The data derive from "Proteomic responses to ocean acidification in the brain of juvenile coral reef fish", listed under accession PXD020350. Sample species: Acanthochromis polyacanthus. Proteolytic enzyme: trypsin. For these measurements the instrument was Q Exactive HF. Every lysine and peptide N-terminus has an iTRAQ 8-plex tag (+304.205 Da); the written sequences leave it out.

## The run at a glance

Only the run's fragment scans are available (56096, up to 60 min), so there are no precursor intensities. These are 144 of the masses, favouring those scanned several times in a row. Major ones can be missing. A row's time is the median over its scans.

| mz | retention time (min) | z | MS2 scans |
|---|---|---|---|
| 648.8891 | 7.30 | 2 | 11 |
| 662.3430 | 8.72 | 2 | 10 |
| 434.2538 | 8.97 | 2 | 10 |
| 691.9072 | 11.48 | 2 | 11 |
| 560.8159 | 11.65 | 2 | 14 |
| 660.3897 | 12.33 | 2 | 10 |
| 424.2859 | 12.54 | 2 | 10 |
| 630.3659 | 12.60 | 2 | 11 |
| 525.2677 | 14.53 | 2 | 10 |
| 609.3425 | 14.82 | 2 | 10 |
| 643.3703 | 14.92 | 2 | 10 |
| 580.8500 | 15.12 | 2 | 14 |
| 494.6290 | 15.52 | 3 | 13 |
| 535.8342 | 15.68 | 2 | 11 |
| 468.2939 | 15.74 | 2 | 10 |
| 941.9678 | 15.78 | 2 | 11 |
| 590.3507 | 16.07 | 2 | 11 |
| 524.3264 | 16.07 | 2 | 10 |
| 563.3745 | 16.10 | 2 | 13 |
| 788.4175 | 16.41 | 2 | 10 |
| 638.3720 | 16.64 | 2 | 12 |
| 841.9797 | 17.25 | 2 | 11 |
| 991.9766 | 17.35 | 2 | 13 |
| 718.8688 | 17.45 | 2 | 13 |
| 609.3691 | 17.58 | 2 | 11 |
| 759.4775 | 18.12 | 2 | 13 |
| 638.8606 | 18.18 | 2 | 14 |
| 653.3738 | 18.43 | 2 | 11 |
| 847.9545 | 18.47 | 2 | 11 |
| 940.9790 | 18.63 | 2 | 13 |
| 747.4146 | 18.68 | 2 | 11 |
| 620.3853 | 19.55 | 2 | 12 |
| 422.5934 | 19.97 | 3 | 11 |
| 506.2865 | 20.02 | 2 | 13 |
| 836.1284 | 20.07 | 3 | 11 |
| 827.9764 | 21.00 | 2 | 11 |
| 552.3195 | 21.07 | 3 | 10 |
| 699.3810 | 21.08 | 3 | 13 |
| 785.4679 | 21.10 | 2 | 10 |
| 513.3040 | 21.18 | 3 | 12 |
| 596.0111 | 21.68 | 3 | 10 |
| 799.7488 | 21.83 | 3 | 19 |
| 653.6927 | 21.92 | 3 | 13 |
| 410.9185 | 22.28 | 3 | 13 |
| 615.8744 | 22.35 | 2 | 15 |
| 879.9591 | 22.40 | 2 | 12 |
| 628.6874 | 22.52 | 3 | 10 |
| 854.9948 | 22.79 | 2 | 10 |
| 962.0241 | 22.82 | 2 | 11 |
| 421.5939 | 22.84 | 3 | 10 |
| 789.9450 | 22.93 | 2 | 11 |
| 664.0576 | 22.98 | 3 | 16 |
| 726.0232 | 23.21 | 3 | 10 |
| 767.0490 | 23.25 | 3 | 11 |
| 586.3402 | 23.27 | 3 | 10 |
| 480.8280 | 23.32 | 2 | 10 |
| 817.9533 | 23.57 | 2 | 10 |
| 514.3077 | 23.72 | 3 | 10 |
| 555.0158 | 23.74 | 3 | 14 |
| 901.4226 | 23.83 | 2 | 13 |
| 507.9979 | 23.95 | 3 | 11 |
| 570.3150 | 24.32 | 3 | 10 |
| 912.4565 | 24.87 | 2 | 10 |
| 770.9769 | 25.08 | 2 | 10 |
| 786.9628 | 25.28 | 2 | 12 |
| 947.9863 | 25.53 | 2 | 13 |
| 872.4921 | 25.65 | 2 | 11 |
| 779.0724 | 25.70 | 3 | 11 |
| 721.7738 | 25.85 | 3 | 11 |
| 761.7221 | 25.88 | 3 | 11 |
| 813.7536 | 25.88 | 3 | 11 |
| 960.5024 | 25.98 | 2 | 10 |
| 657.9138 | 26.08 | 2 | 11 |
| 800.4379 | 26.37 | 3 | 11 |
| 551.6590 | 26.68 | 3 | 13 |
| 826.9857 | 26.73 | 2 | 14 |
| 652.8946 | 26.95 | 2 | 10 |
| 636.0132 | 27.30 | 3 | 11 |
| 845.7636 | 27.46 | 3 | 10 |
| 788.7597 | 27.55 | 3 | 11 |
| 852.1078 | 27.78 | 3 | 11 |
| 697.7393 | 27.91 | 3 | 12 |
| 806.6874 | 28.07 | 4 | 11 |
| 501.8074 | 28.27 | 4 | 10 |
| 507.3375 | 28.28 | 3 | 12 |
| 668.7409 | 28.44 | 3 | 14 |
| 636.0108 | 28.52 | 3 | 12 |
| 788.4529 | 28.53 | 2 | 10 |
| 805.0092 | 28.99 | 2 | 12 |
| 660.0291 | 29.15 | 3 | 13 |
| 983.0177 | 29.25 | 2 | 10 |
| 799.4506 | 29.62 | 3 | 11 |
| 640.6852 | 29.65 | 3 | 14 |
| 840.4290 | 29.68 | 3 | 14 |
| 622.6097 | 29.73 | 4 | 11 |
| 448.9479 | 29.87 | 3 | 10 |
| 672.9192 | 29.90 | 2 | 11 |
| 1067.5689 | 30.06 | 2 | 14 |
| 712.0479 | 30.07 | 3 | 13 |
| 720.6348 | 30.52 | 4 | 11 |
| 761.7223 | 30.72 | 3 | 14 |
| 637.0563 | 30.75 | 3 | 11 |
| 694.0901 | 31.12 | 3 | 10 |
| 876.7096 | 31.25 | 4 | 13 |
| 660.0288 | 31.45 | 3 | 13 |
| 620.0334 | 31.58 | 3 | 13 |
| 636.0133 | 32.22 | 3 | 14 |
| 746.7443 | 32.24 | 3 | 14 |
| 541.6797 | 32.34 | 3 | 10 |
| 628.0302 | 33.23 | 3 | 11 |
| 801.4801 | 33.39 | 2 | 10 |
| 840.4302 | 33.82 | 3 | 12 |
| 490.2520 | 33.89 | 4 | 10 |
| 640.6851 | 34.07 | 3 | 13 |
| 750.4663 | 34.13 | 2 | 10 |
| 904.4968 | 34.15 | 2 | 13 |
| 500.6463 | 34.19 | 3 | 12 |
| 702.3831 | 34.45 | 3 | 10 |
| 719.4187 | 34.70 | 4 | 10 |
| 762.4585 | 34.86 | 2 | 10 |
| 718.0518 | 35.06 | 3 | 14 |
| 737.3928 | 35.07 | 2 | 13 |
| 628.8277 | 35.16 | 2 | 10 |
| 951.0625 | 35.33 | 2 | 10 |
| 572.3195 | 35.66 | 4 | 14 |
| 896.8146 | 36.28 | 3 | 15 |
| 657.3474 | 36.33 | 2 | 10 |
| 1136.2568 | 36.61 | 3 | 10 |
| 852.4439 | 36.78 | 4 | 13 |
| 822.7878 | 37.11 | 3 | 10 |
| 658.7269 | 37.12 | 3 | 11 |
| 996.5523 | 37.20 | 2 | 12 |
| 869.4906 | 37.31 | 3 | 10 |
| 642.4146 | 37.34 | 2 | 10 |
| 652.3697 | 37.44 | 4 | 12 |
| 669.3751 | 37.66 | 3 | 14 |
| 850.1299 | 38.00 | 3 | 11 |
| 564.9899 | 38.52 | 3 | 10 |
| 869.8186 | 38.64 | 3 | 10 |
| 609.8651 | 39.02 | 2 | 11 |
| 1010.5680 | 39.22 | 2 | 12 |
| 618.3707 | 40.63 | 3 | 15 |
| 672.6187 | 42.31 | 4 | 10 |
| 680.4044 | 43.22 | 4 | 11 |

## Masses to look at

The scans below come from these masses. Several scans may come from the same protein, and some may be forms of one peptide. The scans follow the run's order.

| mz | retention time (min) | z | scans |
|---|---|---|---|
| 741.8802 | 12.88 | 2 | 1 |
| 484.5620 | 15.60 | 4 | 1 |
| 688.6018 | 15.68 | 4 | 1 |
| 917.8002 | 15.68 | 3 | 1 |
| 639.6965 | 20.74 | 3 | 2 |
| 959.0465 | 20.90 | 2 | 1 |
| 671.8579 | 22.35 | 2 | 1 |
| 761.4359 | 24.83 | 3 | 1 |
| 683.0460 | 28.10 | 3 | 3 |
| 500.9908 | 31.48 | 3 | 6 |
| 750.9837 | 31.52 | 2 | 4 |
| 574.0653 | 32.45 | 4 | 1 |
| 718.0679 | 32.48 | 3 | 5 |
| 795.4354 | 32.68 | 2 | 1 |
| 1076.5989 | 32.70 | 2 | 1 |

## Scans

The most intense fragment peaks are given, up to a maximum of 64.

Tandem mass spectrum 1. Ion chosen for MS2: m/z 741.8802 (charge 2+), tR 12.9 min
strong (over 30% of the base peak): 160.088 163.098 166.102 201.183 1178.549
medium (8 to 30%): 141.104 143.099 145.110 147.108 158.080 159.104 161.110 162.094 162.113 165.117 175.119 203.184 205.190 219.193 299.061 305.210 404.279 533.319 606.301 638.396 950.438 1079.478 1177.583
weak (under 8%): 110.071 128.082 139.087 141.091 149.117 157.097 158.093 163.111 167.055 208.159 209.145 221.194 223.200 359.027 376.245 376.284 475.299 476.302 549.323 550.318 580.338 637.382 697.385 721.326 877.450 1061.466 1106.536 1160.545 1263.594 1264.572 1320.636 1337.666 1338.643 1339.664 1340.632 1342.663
Interpretation: VETQDTQAMR - 99%
Source protein: Malic enzyme (A0A3Q1HE29)
Assigned peaks:
175.119 → y1
606.301 → y5
721.326 → y6
950.438 → y8
1079.478 → y9
404.279 → b1
533.319 → b2
877.450 → b5
1177.583 → b8
158.093 → y1-NH3
1061.466 → y9-H2O
376.284 → a1
305.210 → cleaved tag

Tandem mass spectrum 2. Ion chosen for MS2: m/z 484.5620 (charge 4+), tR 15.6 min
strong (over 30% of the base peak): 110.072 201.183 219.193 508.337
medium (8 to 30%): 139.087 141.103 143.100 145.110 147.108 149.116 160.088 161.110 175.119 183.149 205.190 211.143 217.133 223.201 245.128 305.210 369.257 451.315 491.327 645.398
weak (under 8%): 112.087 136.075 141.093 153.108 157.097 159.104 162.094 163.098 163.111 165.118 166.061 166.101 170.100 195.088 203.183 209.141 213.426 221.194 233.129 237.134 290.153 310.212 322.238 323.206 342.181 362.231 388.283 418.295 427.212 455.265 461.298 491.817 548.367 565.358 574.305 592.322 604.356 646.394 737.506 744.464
Interpretation: KPFPIVHGK - 99%
Source protein: Ubiquitin carboxyl-terminal hydrolase (A0A3Q1FN81)
Assigned peaks:
451.315 → y1
508.337 → y2
645.398 → y3
323.206 → y3++
744.464 → y4
737.506 → b1
369.257 → b1++
491.327 → b3++
310.212 → int. PIV
342.181 → int. PFP
455.265 → int. PFPI
110.072 → immonium H
305.210 → cleaved tag

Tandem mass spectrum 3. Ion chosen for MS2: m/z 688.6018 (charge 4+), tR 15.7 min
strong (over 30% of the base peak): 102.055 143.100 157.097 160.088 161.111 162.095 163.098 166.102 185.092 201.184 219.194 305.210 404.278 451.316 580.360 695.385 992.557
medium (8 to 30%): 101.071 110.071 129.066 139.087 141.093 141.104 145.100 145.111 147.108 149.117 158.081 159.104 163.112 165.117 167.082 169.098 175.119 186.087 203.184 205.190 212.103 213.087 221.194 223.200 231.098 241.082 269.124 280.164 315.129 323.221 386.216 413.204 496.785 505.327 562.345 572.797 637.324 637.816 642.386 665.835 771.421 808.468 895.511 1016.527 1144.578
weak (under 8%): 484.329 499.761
Interpretation: VTHESSAQEGQTEAPSLDEK - 99%
Source protein: Ubiquitin carboxyl-terminal hydrolase (A0A3Q1FN81)
Assigned peaks:
451.316 → y1
580.360 → y2
695.385 → y3
808.468 → y4
895.511 → y5
992.557 → y6
496.785 → y6++
404.278 → b1
505.327 → b2
642.386 → b3
771.421 → b4
386.216 → b4++
1016.527 → b7
1144.578 → b8
572.797 → b8++
637.324 → b9++
665.835 → b10++
562.345 → y2-H2O
499.761 → b7-H2O++
315.129 → int. QEG
413.204 → int. PSLD
101.071 → immonium Q
102.055 → immonium E
110.071 → immonium H
305.210 → cleaved tag

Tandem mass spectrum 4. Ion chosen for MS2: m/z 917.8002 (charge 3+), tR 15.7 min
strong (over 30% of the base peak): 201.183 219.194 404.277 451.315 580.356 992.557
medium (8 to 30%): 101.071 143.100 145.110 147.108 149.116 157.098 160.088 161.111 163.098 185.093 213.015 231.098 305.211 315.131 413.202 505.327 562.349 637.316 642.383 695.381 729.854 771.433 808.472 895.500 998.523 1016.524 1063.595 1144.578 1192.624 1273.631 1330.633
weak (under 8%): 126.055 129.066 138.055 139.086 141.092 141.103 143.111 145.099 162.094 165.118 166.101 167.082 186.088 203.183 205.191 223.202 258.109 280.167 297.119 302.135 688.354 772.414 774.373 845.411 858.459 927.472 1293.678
The same neutral mass as scan 3, at another charge and at about the same time. Shared peaks include that scan's b8, b9++, y1, y2, y3, y4, y5 and y6.
Interpretation: VTHESSAQEGQTEAPSLDEK - 99%
Source protein: Ubiquitin carboxyl-terminal hydrolase (A0A3Q1FN81)
Assigned peaks:
451.315 → y1
580.356 → y2
695.381 → y3
808.472 → y4
895.500 → y5
992.557 → y6
1063.595 → y7
1192.624 → y8
1293.678 → y9
404.277 → b1
505.327 → b2
642.383 → b3
771.433 → b4
858.459 → b5
1016.524 → b7
1144.578 → b8
1273.631 → b9
637.316 → b9++
1330.633 → b10
729.854 → b11++
562.349 → y2-H2O
927.472 → b6-H2O
998.523 → b7-H2O
157.098 → int. PS-CO
167.082 → int. PS-H2O
185.093 → int. PS
186.088 → int. GQ
231.098 → int. TE
258.109 → int. QE
302.135 → int. TEA
413.202 → int. PSLD
101.071 → immonium Q
305.211 → cleaved tag

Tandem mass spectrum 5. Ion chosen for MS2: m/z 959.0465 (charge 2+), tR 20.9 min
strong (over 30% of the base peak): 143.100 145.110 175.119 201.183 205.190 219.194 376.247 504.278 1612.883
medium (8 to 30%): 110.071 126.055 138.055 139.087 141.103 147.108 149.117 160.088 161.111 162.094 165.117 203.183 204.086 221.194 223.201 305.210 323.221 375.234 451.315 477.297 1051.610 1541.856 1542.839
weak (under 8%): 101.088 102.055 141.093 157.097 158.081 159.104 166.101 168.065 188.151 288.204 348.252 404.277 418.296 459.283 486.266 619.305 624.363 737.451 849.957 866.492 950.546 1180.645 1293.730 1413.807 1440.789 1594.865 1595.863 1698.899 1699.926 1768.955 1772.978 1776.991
Interpretation: ATFLEKDESIR - 99%
Source protein: Ubiquitin carboxyl-terminal hydrolase (A0A3Q1FN81)
Assigned peaks:
175.119 → y1
288.204 → y2
375.234 → y3
504.278 → y4
619.305 → y5
1051.610 → y6
1180.645 → y7
1293.730 → y8
1440.789 → y9
1541.856 → y10
376.247 → b1
477.297 → b2
624.363 → b3
737.451 → b4
866.492 → b5
1413.807 → b7
1542.839 → b8
486.266 → y4-H2O
459.283 → b2-H2O
1612.883 → b9-NH3
348.252 → a1
950.546 → p-NH3++
102.055 → immonium E
305.210 → cleaved tag

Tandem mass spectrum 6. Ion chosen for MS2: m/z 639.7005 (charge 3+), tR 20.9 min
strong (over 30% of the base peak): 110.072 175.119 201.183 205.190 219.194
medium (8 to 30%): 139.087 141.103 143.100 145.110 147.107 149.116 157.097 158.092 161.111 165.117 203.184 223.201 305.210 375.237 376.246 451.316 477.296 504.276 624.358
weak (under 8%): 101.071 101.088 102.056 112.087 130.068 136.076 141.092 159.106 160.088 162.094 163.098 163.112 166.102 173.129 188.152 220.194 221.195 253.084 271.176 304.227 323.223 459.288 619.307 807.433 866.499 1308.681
Same neutral mass as scan 5, in a different charge state and at about the same time. The peaks in common include scan 5's b1, b2, b3, b5, y1, y3, y4 and y5.
Interpretation: ATFLEKDESIR - 99%
Source protein: Ubiquitin carboxyl-terminal hydrolase (A0A3Q1FN81)
Assigned peaks:
175.119 → y1
375.237 → y3
504.276 → y4
619.307 → y5
376.246 → b1
477.296 → b2
624.358 → b3
866.499 → b5
158.092 → y1-NH3
271.176 → y2-NH3
459.288 → b2-H2O
102.056 → immonium E
112.087 → immonium R-NH3
305.210 → cleaved tag

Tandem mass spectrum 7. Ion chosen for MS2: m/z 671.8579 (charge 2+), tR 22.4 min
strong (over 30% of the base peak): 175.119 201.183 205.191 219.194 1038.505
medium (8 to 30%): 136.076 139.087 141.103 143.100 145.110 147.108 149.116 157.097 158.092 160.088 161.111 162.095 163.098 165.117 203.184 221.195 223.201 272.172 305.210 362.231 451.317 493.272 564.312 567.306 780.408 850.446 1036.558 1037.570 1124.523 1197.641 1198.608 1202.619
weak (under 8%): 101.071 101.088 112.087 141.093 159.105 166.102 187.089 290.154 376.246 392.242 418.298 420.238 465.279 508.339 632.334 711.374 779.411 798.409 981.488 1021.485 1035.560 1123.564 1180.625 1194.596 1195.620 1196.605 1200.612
Interpretation: GMAFSLQER - 99%
Source protein: Malic enzyme (A0A3Q1HE29)
Assigned peaks:
175.119 → y1
632.334 → y5
779.411 → y6
850.446 → y7
981.488 → y8
362.231 → b1
493.272 → b2
564.312 → b3
711.374 → b4
798.409 → b5
158.092 → y1-NH3
780.408 → b5-H2O
465.279 → a2
101.071 → immonium Q
112.087 → immonium R-NH3
305.210 → cleaved tag

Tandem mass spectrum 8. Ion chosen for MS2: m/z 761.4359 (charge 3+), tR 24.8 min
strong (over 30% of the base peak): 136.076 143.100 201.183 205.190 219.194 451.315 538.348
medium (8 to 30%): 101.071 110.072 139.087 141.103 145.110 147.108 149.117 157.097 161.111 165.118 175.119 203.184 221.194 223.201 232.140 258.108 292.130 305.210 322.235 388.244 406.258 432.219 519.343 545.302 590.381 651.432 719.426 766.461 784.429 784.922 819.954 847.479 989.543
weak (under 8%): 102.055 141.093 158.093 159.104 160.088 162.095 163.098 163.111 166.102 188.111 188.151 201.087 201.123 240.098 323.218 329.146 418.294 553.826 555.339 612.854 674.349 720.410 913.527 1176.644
Interpretation: TLAEQLTDKELAEGR - 90%
Source protein: Malic enzyme (A0A3Q1HE29)
Assigned peaks:
175.119 → y1
232.140 → y2
432.219 → y4
545.302 → y5
674.349 → y6
553.826 → y7++
406.258 → b1
519.343 → b2
590.381 → b3
719.426 → b4
847.479 → b5
1176.644 → b8
158.093 → y1-NH3
101.071 → immonium Q
102.055 → immonium E
305.210 → cleaved tag

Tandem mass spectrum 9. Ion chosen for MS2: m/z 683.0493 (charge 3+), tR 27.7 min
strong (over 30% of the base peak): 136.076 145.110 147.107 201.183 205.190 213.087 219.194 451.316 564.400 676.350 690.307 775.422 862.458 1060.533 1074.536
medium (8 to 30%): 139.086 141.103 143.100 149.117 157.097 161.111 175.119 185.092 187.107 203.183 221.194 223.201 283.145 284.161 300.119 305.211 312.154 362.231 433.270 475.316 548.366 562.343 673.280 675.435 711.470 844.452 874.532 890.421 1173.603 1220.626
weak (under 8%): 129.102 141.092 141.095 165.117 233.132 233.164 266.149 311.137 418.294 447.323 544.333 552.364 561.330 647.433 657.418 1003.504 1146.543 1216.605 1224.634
Interpretation: QQDVSPDVYFIK - 99%
Source protein: Ubiquitin carboxyl-terminal hydrolase (A0A3Q1FN81)
Assigned peaks:
451.316 → y1
564.400 → y2
711.470 → y3
874.532 → y4
433.270 → b1
561.330 → b2
676.350 → b3
775.422 → b4
862.458 → b5
1074.536 → b7
1173.603 → b8
844.452 → b5-H2O
266.149 → int. VSP-H2O
284.161 → int. VSP
300.119 → int. SPD
312.154 → int. PDV
136.076 → immonium Y
305.211 → cleaved tag

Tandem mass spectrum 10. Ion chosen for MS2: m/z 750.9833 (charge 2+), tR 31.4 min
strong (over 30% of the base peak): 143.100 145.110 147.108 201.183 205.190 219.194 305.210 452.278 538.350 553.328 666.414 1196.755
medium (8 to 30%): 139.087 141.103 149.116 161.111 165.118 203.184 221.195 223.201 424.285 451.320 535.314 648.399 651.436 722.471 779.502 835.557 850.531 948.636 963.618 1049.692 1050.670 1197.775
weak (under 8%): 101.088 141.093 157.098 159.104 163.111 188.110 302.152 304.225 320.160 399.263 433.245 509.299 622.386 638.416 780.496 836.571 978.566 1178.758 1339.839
Interpretation: FTIIALSK - 99%
Source protein: Ubiquitin carboxyl-terminal hydrolase (A0A3Q1FN81)
Assigned peaks:
451.320 → y1
538.350 → y2
651.436 → y3
722.471 → y4
835.557 → y5
948.636 → y6
1049.692 → y7
452.278 → b1
553.328 → b2
666.414 → b3
779.502 → b4
850.531 → b5
963.618 → b6
1050.670 → b7
535.314 → b2-H2O
648.399 → b3-H2O
424.285 → a1
638.416 → a3
399.263 → int. TIIA

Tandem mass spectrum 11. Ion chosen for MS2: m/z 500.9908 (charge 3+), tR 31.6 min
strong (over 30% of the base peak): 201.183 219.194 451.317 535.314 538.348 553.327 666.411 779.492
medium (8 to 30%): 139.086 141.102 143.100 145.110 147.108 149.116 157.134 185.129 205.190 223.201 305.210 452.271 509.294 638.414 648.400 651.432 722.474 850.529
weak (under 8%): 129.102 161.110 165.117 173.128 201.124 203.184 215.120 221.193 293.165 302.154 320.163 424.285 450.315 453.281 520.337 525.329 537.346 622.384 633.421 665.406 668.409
The same neutral mass as scan 10, at another charge and at about the same time. Shared peaks include that scan's b2, b3, b4, b5, y1, y2, y3 and y4.
Interpretation: FTIIALSK - 99%
Source protein: Ubiquitin carboxyl-terminal hydrolase (A0A3Q1FN81)
Assigned peaks:
451.317 → y1
538.348 → y2
651.432 → y3
722.474 → y4
553.327 → b2
666.411 → b3
779.492 → b4
850.529 → b5
520.337 → y2-H2O
633.421 → y3-H2O
535.314 → b2-H2O
648.400 → b3-H2O
424.285 → a1
525.329 → a2
638.414 → a3
157.134 → int. IA-CO
173.128 → int. LS-CO
185.129 → int. IA
201.124 → int. LS
305.210 → cleaved tag

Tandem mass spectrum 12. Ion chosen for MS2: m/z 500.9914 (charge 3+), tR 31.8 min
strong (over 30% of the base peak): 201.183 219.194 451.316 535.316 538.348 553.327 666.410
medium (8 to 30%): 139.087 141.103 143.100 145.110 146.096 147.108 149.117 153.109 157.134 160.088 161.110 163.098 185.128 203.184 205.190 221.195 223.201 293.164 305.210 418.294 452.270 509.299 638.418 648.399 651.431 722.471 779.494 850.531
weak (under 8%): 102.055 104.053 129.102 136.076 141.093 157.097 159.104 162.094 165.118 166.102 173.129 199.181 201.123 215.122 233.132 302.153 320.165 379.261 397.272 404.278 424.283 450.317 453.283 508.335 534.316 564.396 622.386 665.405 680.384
Same neutral mass as scan 10, in a different charge state and at about the same time. Recurring here: scan 10's b2, b3, b4, b5, y1, y2, y3 and y4.
Interpretation: FTIIALSK - 99%
Source protein: Ubiquitin carboxyl-terminal hydrolase (A0A3Q1FN81)
Assigned peaks:
451.316 → y1
538.348 → y2
651.431 → y3
722.471 → y4
553.327 → b2
666.410 → b3
779.494 → b4
850.531 → b5
535.316 → b2-H2O
648.399 → b3-H2O
424.283 → a1
638.418 → a3
157.134 → int. IA-CO
173.129 → int. LS-CO
185.128 → int. IA
201.123 → int. LS
305.210 → cleaved tag

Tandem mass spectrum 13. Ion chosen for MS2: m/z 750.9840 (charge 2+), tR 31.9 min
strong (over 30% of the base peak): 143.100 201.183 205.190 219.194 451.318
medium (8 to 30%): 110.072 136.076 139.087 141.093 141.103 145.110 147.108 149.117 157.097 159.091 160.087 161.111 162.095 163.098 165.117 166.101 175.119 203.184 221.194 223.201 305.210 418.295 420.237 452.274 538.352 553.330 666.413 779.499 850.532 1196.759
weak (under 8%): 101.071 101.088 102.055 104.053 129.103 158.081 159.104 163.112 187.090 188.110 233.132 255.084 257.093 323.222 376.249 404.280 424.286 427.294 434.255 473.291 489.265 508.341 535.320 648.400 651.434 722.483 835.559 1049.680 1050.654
The same neutral mass as scan 12, in a different charge state and at about the same time. Recurring here: that scan's b2, b3, b4, b5, y1, y2, y3 and y4.
Interpretation: FTIIALSK - 99%
Source protein: Ubiquitin carboxyl-terminal hydrolase (A0A3Q1FN81)
Assigned peaks:
451.318 → y1
538.352 → y2
651.434 → y3
722.483 → y4
835.559 → y5
1049.680 → y7
553.330 → b2
666.413 → b3
779.499 → b4
850.532 → b5
1050.654 → b7
535.320 → b2-H2O
648.400 → b3-H2O
424.286 → a1

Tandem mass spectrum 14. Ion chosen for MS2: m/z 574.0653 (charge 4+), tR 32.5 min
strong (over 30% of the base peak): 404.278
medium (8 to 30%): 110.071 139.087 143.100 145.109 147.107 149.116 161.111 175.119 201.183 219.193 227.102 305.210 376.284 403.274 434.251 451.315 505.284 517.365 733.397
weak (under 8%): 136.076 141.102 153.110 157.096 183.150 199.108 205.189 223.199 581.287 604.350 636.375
Interpretation: no reliable match

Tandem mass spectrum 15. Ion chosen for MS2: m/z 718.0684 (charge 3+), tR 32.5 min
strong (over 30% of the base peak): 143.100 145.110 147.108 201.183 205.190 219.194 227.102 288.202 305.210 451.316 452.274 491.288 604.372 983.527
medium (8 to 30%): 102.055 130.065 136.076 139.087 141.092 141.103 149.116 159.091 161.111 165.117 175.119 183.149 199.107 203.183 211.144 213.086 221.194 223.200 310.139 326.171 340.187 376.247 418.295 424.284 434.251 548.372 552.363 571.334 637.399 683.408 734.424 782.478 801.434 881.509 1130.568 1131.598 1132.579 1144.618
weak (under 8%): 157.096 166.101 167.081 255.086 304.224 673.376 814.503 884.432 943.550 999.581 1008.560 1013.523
Interpretation: WLPLESNPEVMTK - 99%
Source protein: Ubiquitin carboxyl-terminal hydrolase (A0A3Q1FN81)
Assigned peaks:
451.316 → y1
552.363 → y2
683.408 → y3
782.478 → y4
1008.560 → y6
491.288 → b1
604.372 → b2
814.503 → b4
943.550 → b5
1144.618 → b7
102.055 → immonium E
159.091 → immonium W
305.210 → cleaved tag

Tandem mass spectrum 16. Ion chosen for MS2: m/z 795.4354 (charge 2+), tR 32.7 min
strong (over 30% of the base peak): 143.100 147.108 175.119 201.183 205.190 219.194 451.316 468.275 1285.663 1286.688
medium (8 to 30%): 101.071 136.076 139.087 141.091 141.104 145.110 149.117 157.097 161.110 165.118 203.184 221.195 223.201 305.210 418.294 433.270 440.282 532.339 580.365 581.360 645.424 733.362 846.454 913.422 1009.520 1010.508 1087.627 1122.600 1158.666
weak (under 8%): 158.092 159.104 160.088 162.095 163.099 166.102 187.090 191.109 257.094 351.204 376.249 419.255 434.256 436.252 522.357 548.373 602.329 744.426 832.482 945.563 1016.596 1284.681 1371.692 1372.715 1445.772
Interpretation: YIYLMGIQER - 99%
Source protein: Malic enzyme (A0A3Q1HE29)
Assigned peaks:
175.119 → y1
602.329 → y5
733.362 → y6
846.454 → y7
1009.520 → y8
1122.600 → y9
468.275 → b1
581.360 → b2
744.426 → b3
1158.666 → b7
158.092 → y1-NH3
440.282 → a1
101.071 → immonium Q
136.076 → immonium Y

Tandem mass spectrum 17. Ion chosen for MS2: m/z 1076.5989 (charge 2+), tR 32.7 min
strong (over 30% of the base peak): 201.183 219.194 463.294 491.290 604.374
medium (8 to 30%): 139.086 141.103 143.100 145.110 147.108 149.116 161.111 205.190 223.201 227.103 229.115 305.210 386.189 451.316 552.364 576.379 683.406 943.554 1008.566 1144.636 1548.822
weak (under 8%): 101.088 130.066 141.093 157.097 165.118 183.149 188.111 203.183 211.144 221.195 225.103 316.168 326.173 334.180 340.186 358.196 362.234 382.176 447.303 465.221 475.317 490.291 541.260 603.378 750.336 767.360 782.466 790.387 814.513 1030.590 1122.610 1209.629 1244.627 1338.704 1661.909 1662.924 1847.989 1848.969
The same neutral mass as scan 15, at another charge and at about the same time. The peaks in common include scan 15's b4, b5, b7, y1, y2, y3, y4 and y6.
Interpretation: WLPLESNPEVMTK - 99%
Source protein: Ubiquitin carboxyl-terminal hydrolase (A0A3Q1FN81)
Assigned peaks:
451.316 → y1
552.364 → y2
683.406 → y3
782.466 → y4
1008.566 → y6
1122.610 → y7
1209.629 → y8
1338.704 → y9
1548.822 → y11
1661.909 → y12
491.290 → b1
604.374 → b2
814.513 → b4
943.554 → b5
1030.590 → b6
1144.636 → b7
463.294 → a1
576.379 → a2
183.149 → int. LP-CO
211.144 → int. LP
227.103 → int. PE
229.115 → int. EV
326.173 → int. PEV
340.186 → int. PLE
541.260 → int. PLESN
305.210 → cleaved tag
1662.924 → y12 isotope

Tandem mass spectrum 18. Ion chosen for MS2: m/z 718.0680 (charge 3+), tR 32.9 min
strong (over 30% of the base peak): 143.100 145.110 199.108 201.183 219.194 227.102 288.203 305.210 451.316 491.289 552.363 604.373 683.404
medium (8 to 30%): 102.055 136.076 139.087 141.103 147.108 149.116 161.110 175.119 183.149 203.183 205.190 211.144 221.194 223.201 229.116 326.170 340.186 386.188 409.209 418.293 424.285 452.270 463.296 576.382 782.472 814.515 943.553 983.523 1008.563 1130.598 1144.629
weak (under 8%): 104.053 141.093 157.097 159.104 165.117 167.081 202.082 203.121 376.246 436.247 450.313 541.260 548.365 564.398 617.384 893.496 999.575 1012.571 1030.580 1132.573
The same neutral mass as scan 17, at another charge and at about the same time. The peaks in common include scan 17's b5, b6, b7, y1, y2, y3, y4 and y6.
Interpretation: WLPLESNPEVMTK - 99%
Source protein: Ubiquitin carboxyl-terminal hydrolase (A0A3Q1FN81)
Assigned peaks:
451.316 → y1
552.363 → y2
683.404 → y3
782.472 → y4
1008.563 → y6
491.289 → b1
604.373 → b2
814.515 → b4
943.553 → b5
1030.580 → b6
1144.629 → b7
893.496 → y5-H2O
1012.571 → b6-H2O
463.296 → a1
576.382 → a2
326.170 → int. PEV
340.186 → int. PLE
541.260 → int. PLESN
102.055 → immonium E
104.053 → immonium M
305.210 → cleaved tag

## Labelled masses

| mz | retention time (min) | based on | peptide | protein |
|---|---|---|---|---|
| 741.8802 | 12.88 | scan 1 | VETQDTQAMR | Malic enzyme (A0A3Q1HE29) |
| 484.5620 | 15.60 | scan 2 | KPFPIVHGK | Ubiquitin carboxyl-terminal hydrolase (A0A3Q1FN81) |
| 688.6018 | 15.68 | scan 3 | VTHESSAQEGQTEAPSLDEK | Ubiquitin carboxyl-terminal hydrolase (A0A3Q1FN81) |
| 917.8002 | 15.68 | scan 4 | VTHESSAQEGQTEAPSLDEK | Ubiquitin carboxyl-terminal hydrolase (A0A3Q1FN81) |
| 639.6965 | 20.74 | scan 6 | ATFLEKDESIR | Ubiquitin carboxyl-terminal hydrolase (A0A3Q1FN81) |
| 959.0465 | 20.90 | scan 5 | ATFLEKDESIR | Ubiquitin carboxyl-terminal hydrolase (A0A3Q1FN81) |
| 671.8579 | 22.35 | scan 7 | GMAFSLQER | Malic enzyme (A0A3Q1HE29) |
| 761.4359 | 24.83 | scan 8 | TLAEQLTDKELAEGR | Malic enzyme (A0A3Q1HE29) |
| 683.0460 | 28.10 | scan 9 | QQDVSPDVYFIK | Ubiquitin carboxyl-terminal hydrolase (A0A3Q1FN81) |
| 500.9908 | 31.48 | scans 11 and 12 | FTIIALSK | Ubiquitin carboxyl-terminal hydrolase (A0A3Q1FN81) |
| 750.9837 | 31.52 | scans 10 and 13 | FTIIALSK | Ubiquitin carboxyl-terminal hydrolase (A0A3Q1FN81) |
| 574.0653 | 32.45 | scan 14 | not assigned | - |
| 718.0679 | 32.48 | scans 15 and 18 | WLPLESNPEVMTK | Ubiquitin carboxyl-terminal hydrolase (A0A3Q1FN81) |
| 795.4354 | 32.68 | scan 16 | YIYLMGIQER | Malic enzyme (A0A3Q1HE29) |
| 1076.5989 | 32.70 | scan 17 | WLPLESNPEVMTK | Ubiquitin carboxyl-terminal hydrolase (A0A3Q1FN81) |

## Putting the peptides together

- Scans 1, 7, 8 and 16: 4 peptides of Malic enzyme (A0A3Q1HE29). These scans cover residues 39-47, 60-69, 84-93 and 498-512 of its 585 residues.
- Scans 2, 3, 4, 5, 6, 9, 10, 11, 12, 13, 15, 17 and 18: 6 peptides of Ubiquitin carboxyl-terminal hydrolase (A0A3Q1FN81). These scans cover residues 6-18, 77-88, 135-165, 187-195 and 222-229 of its 232 residues.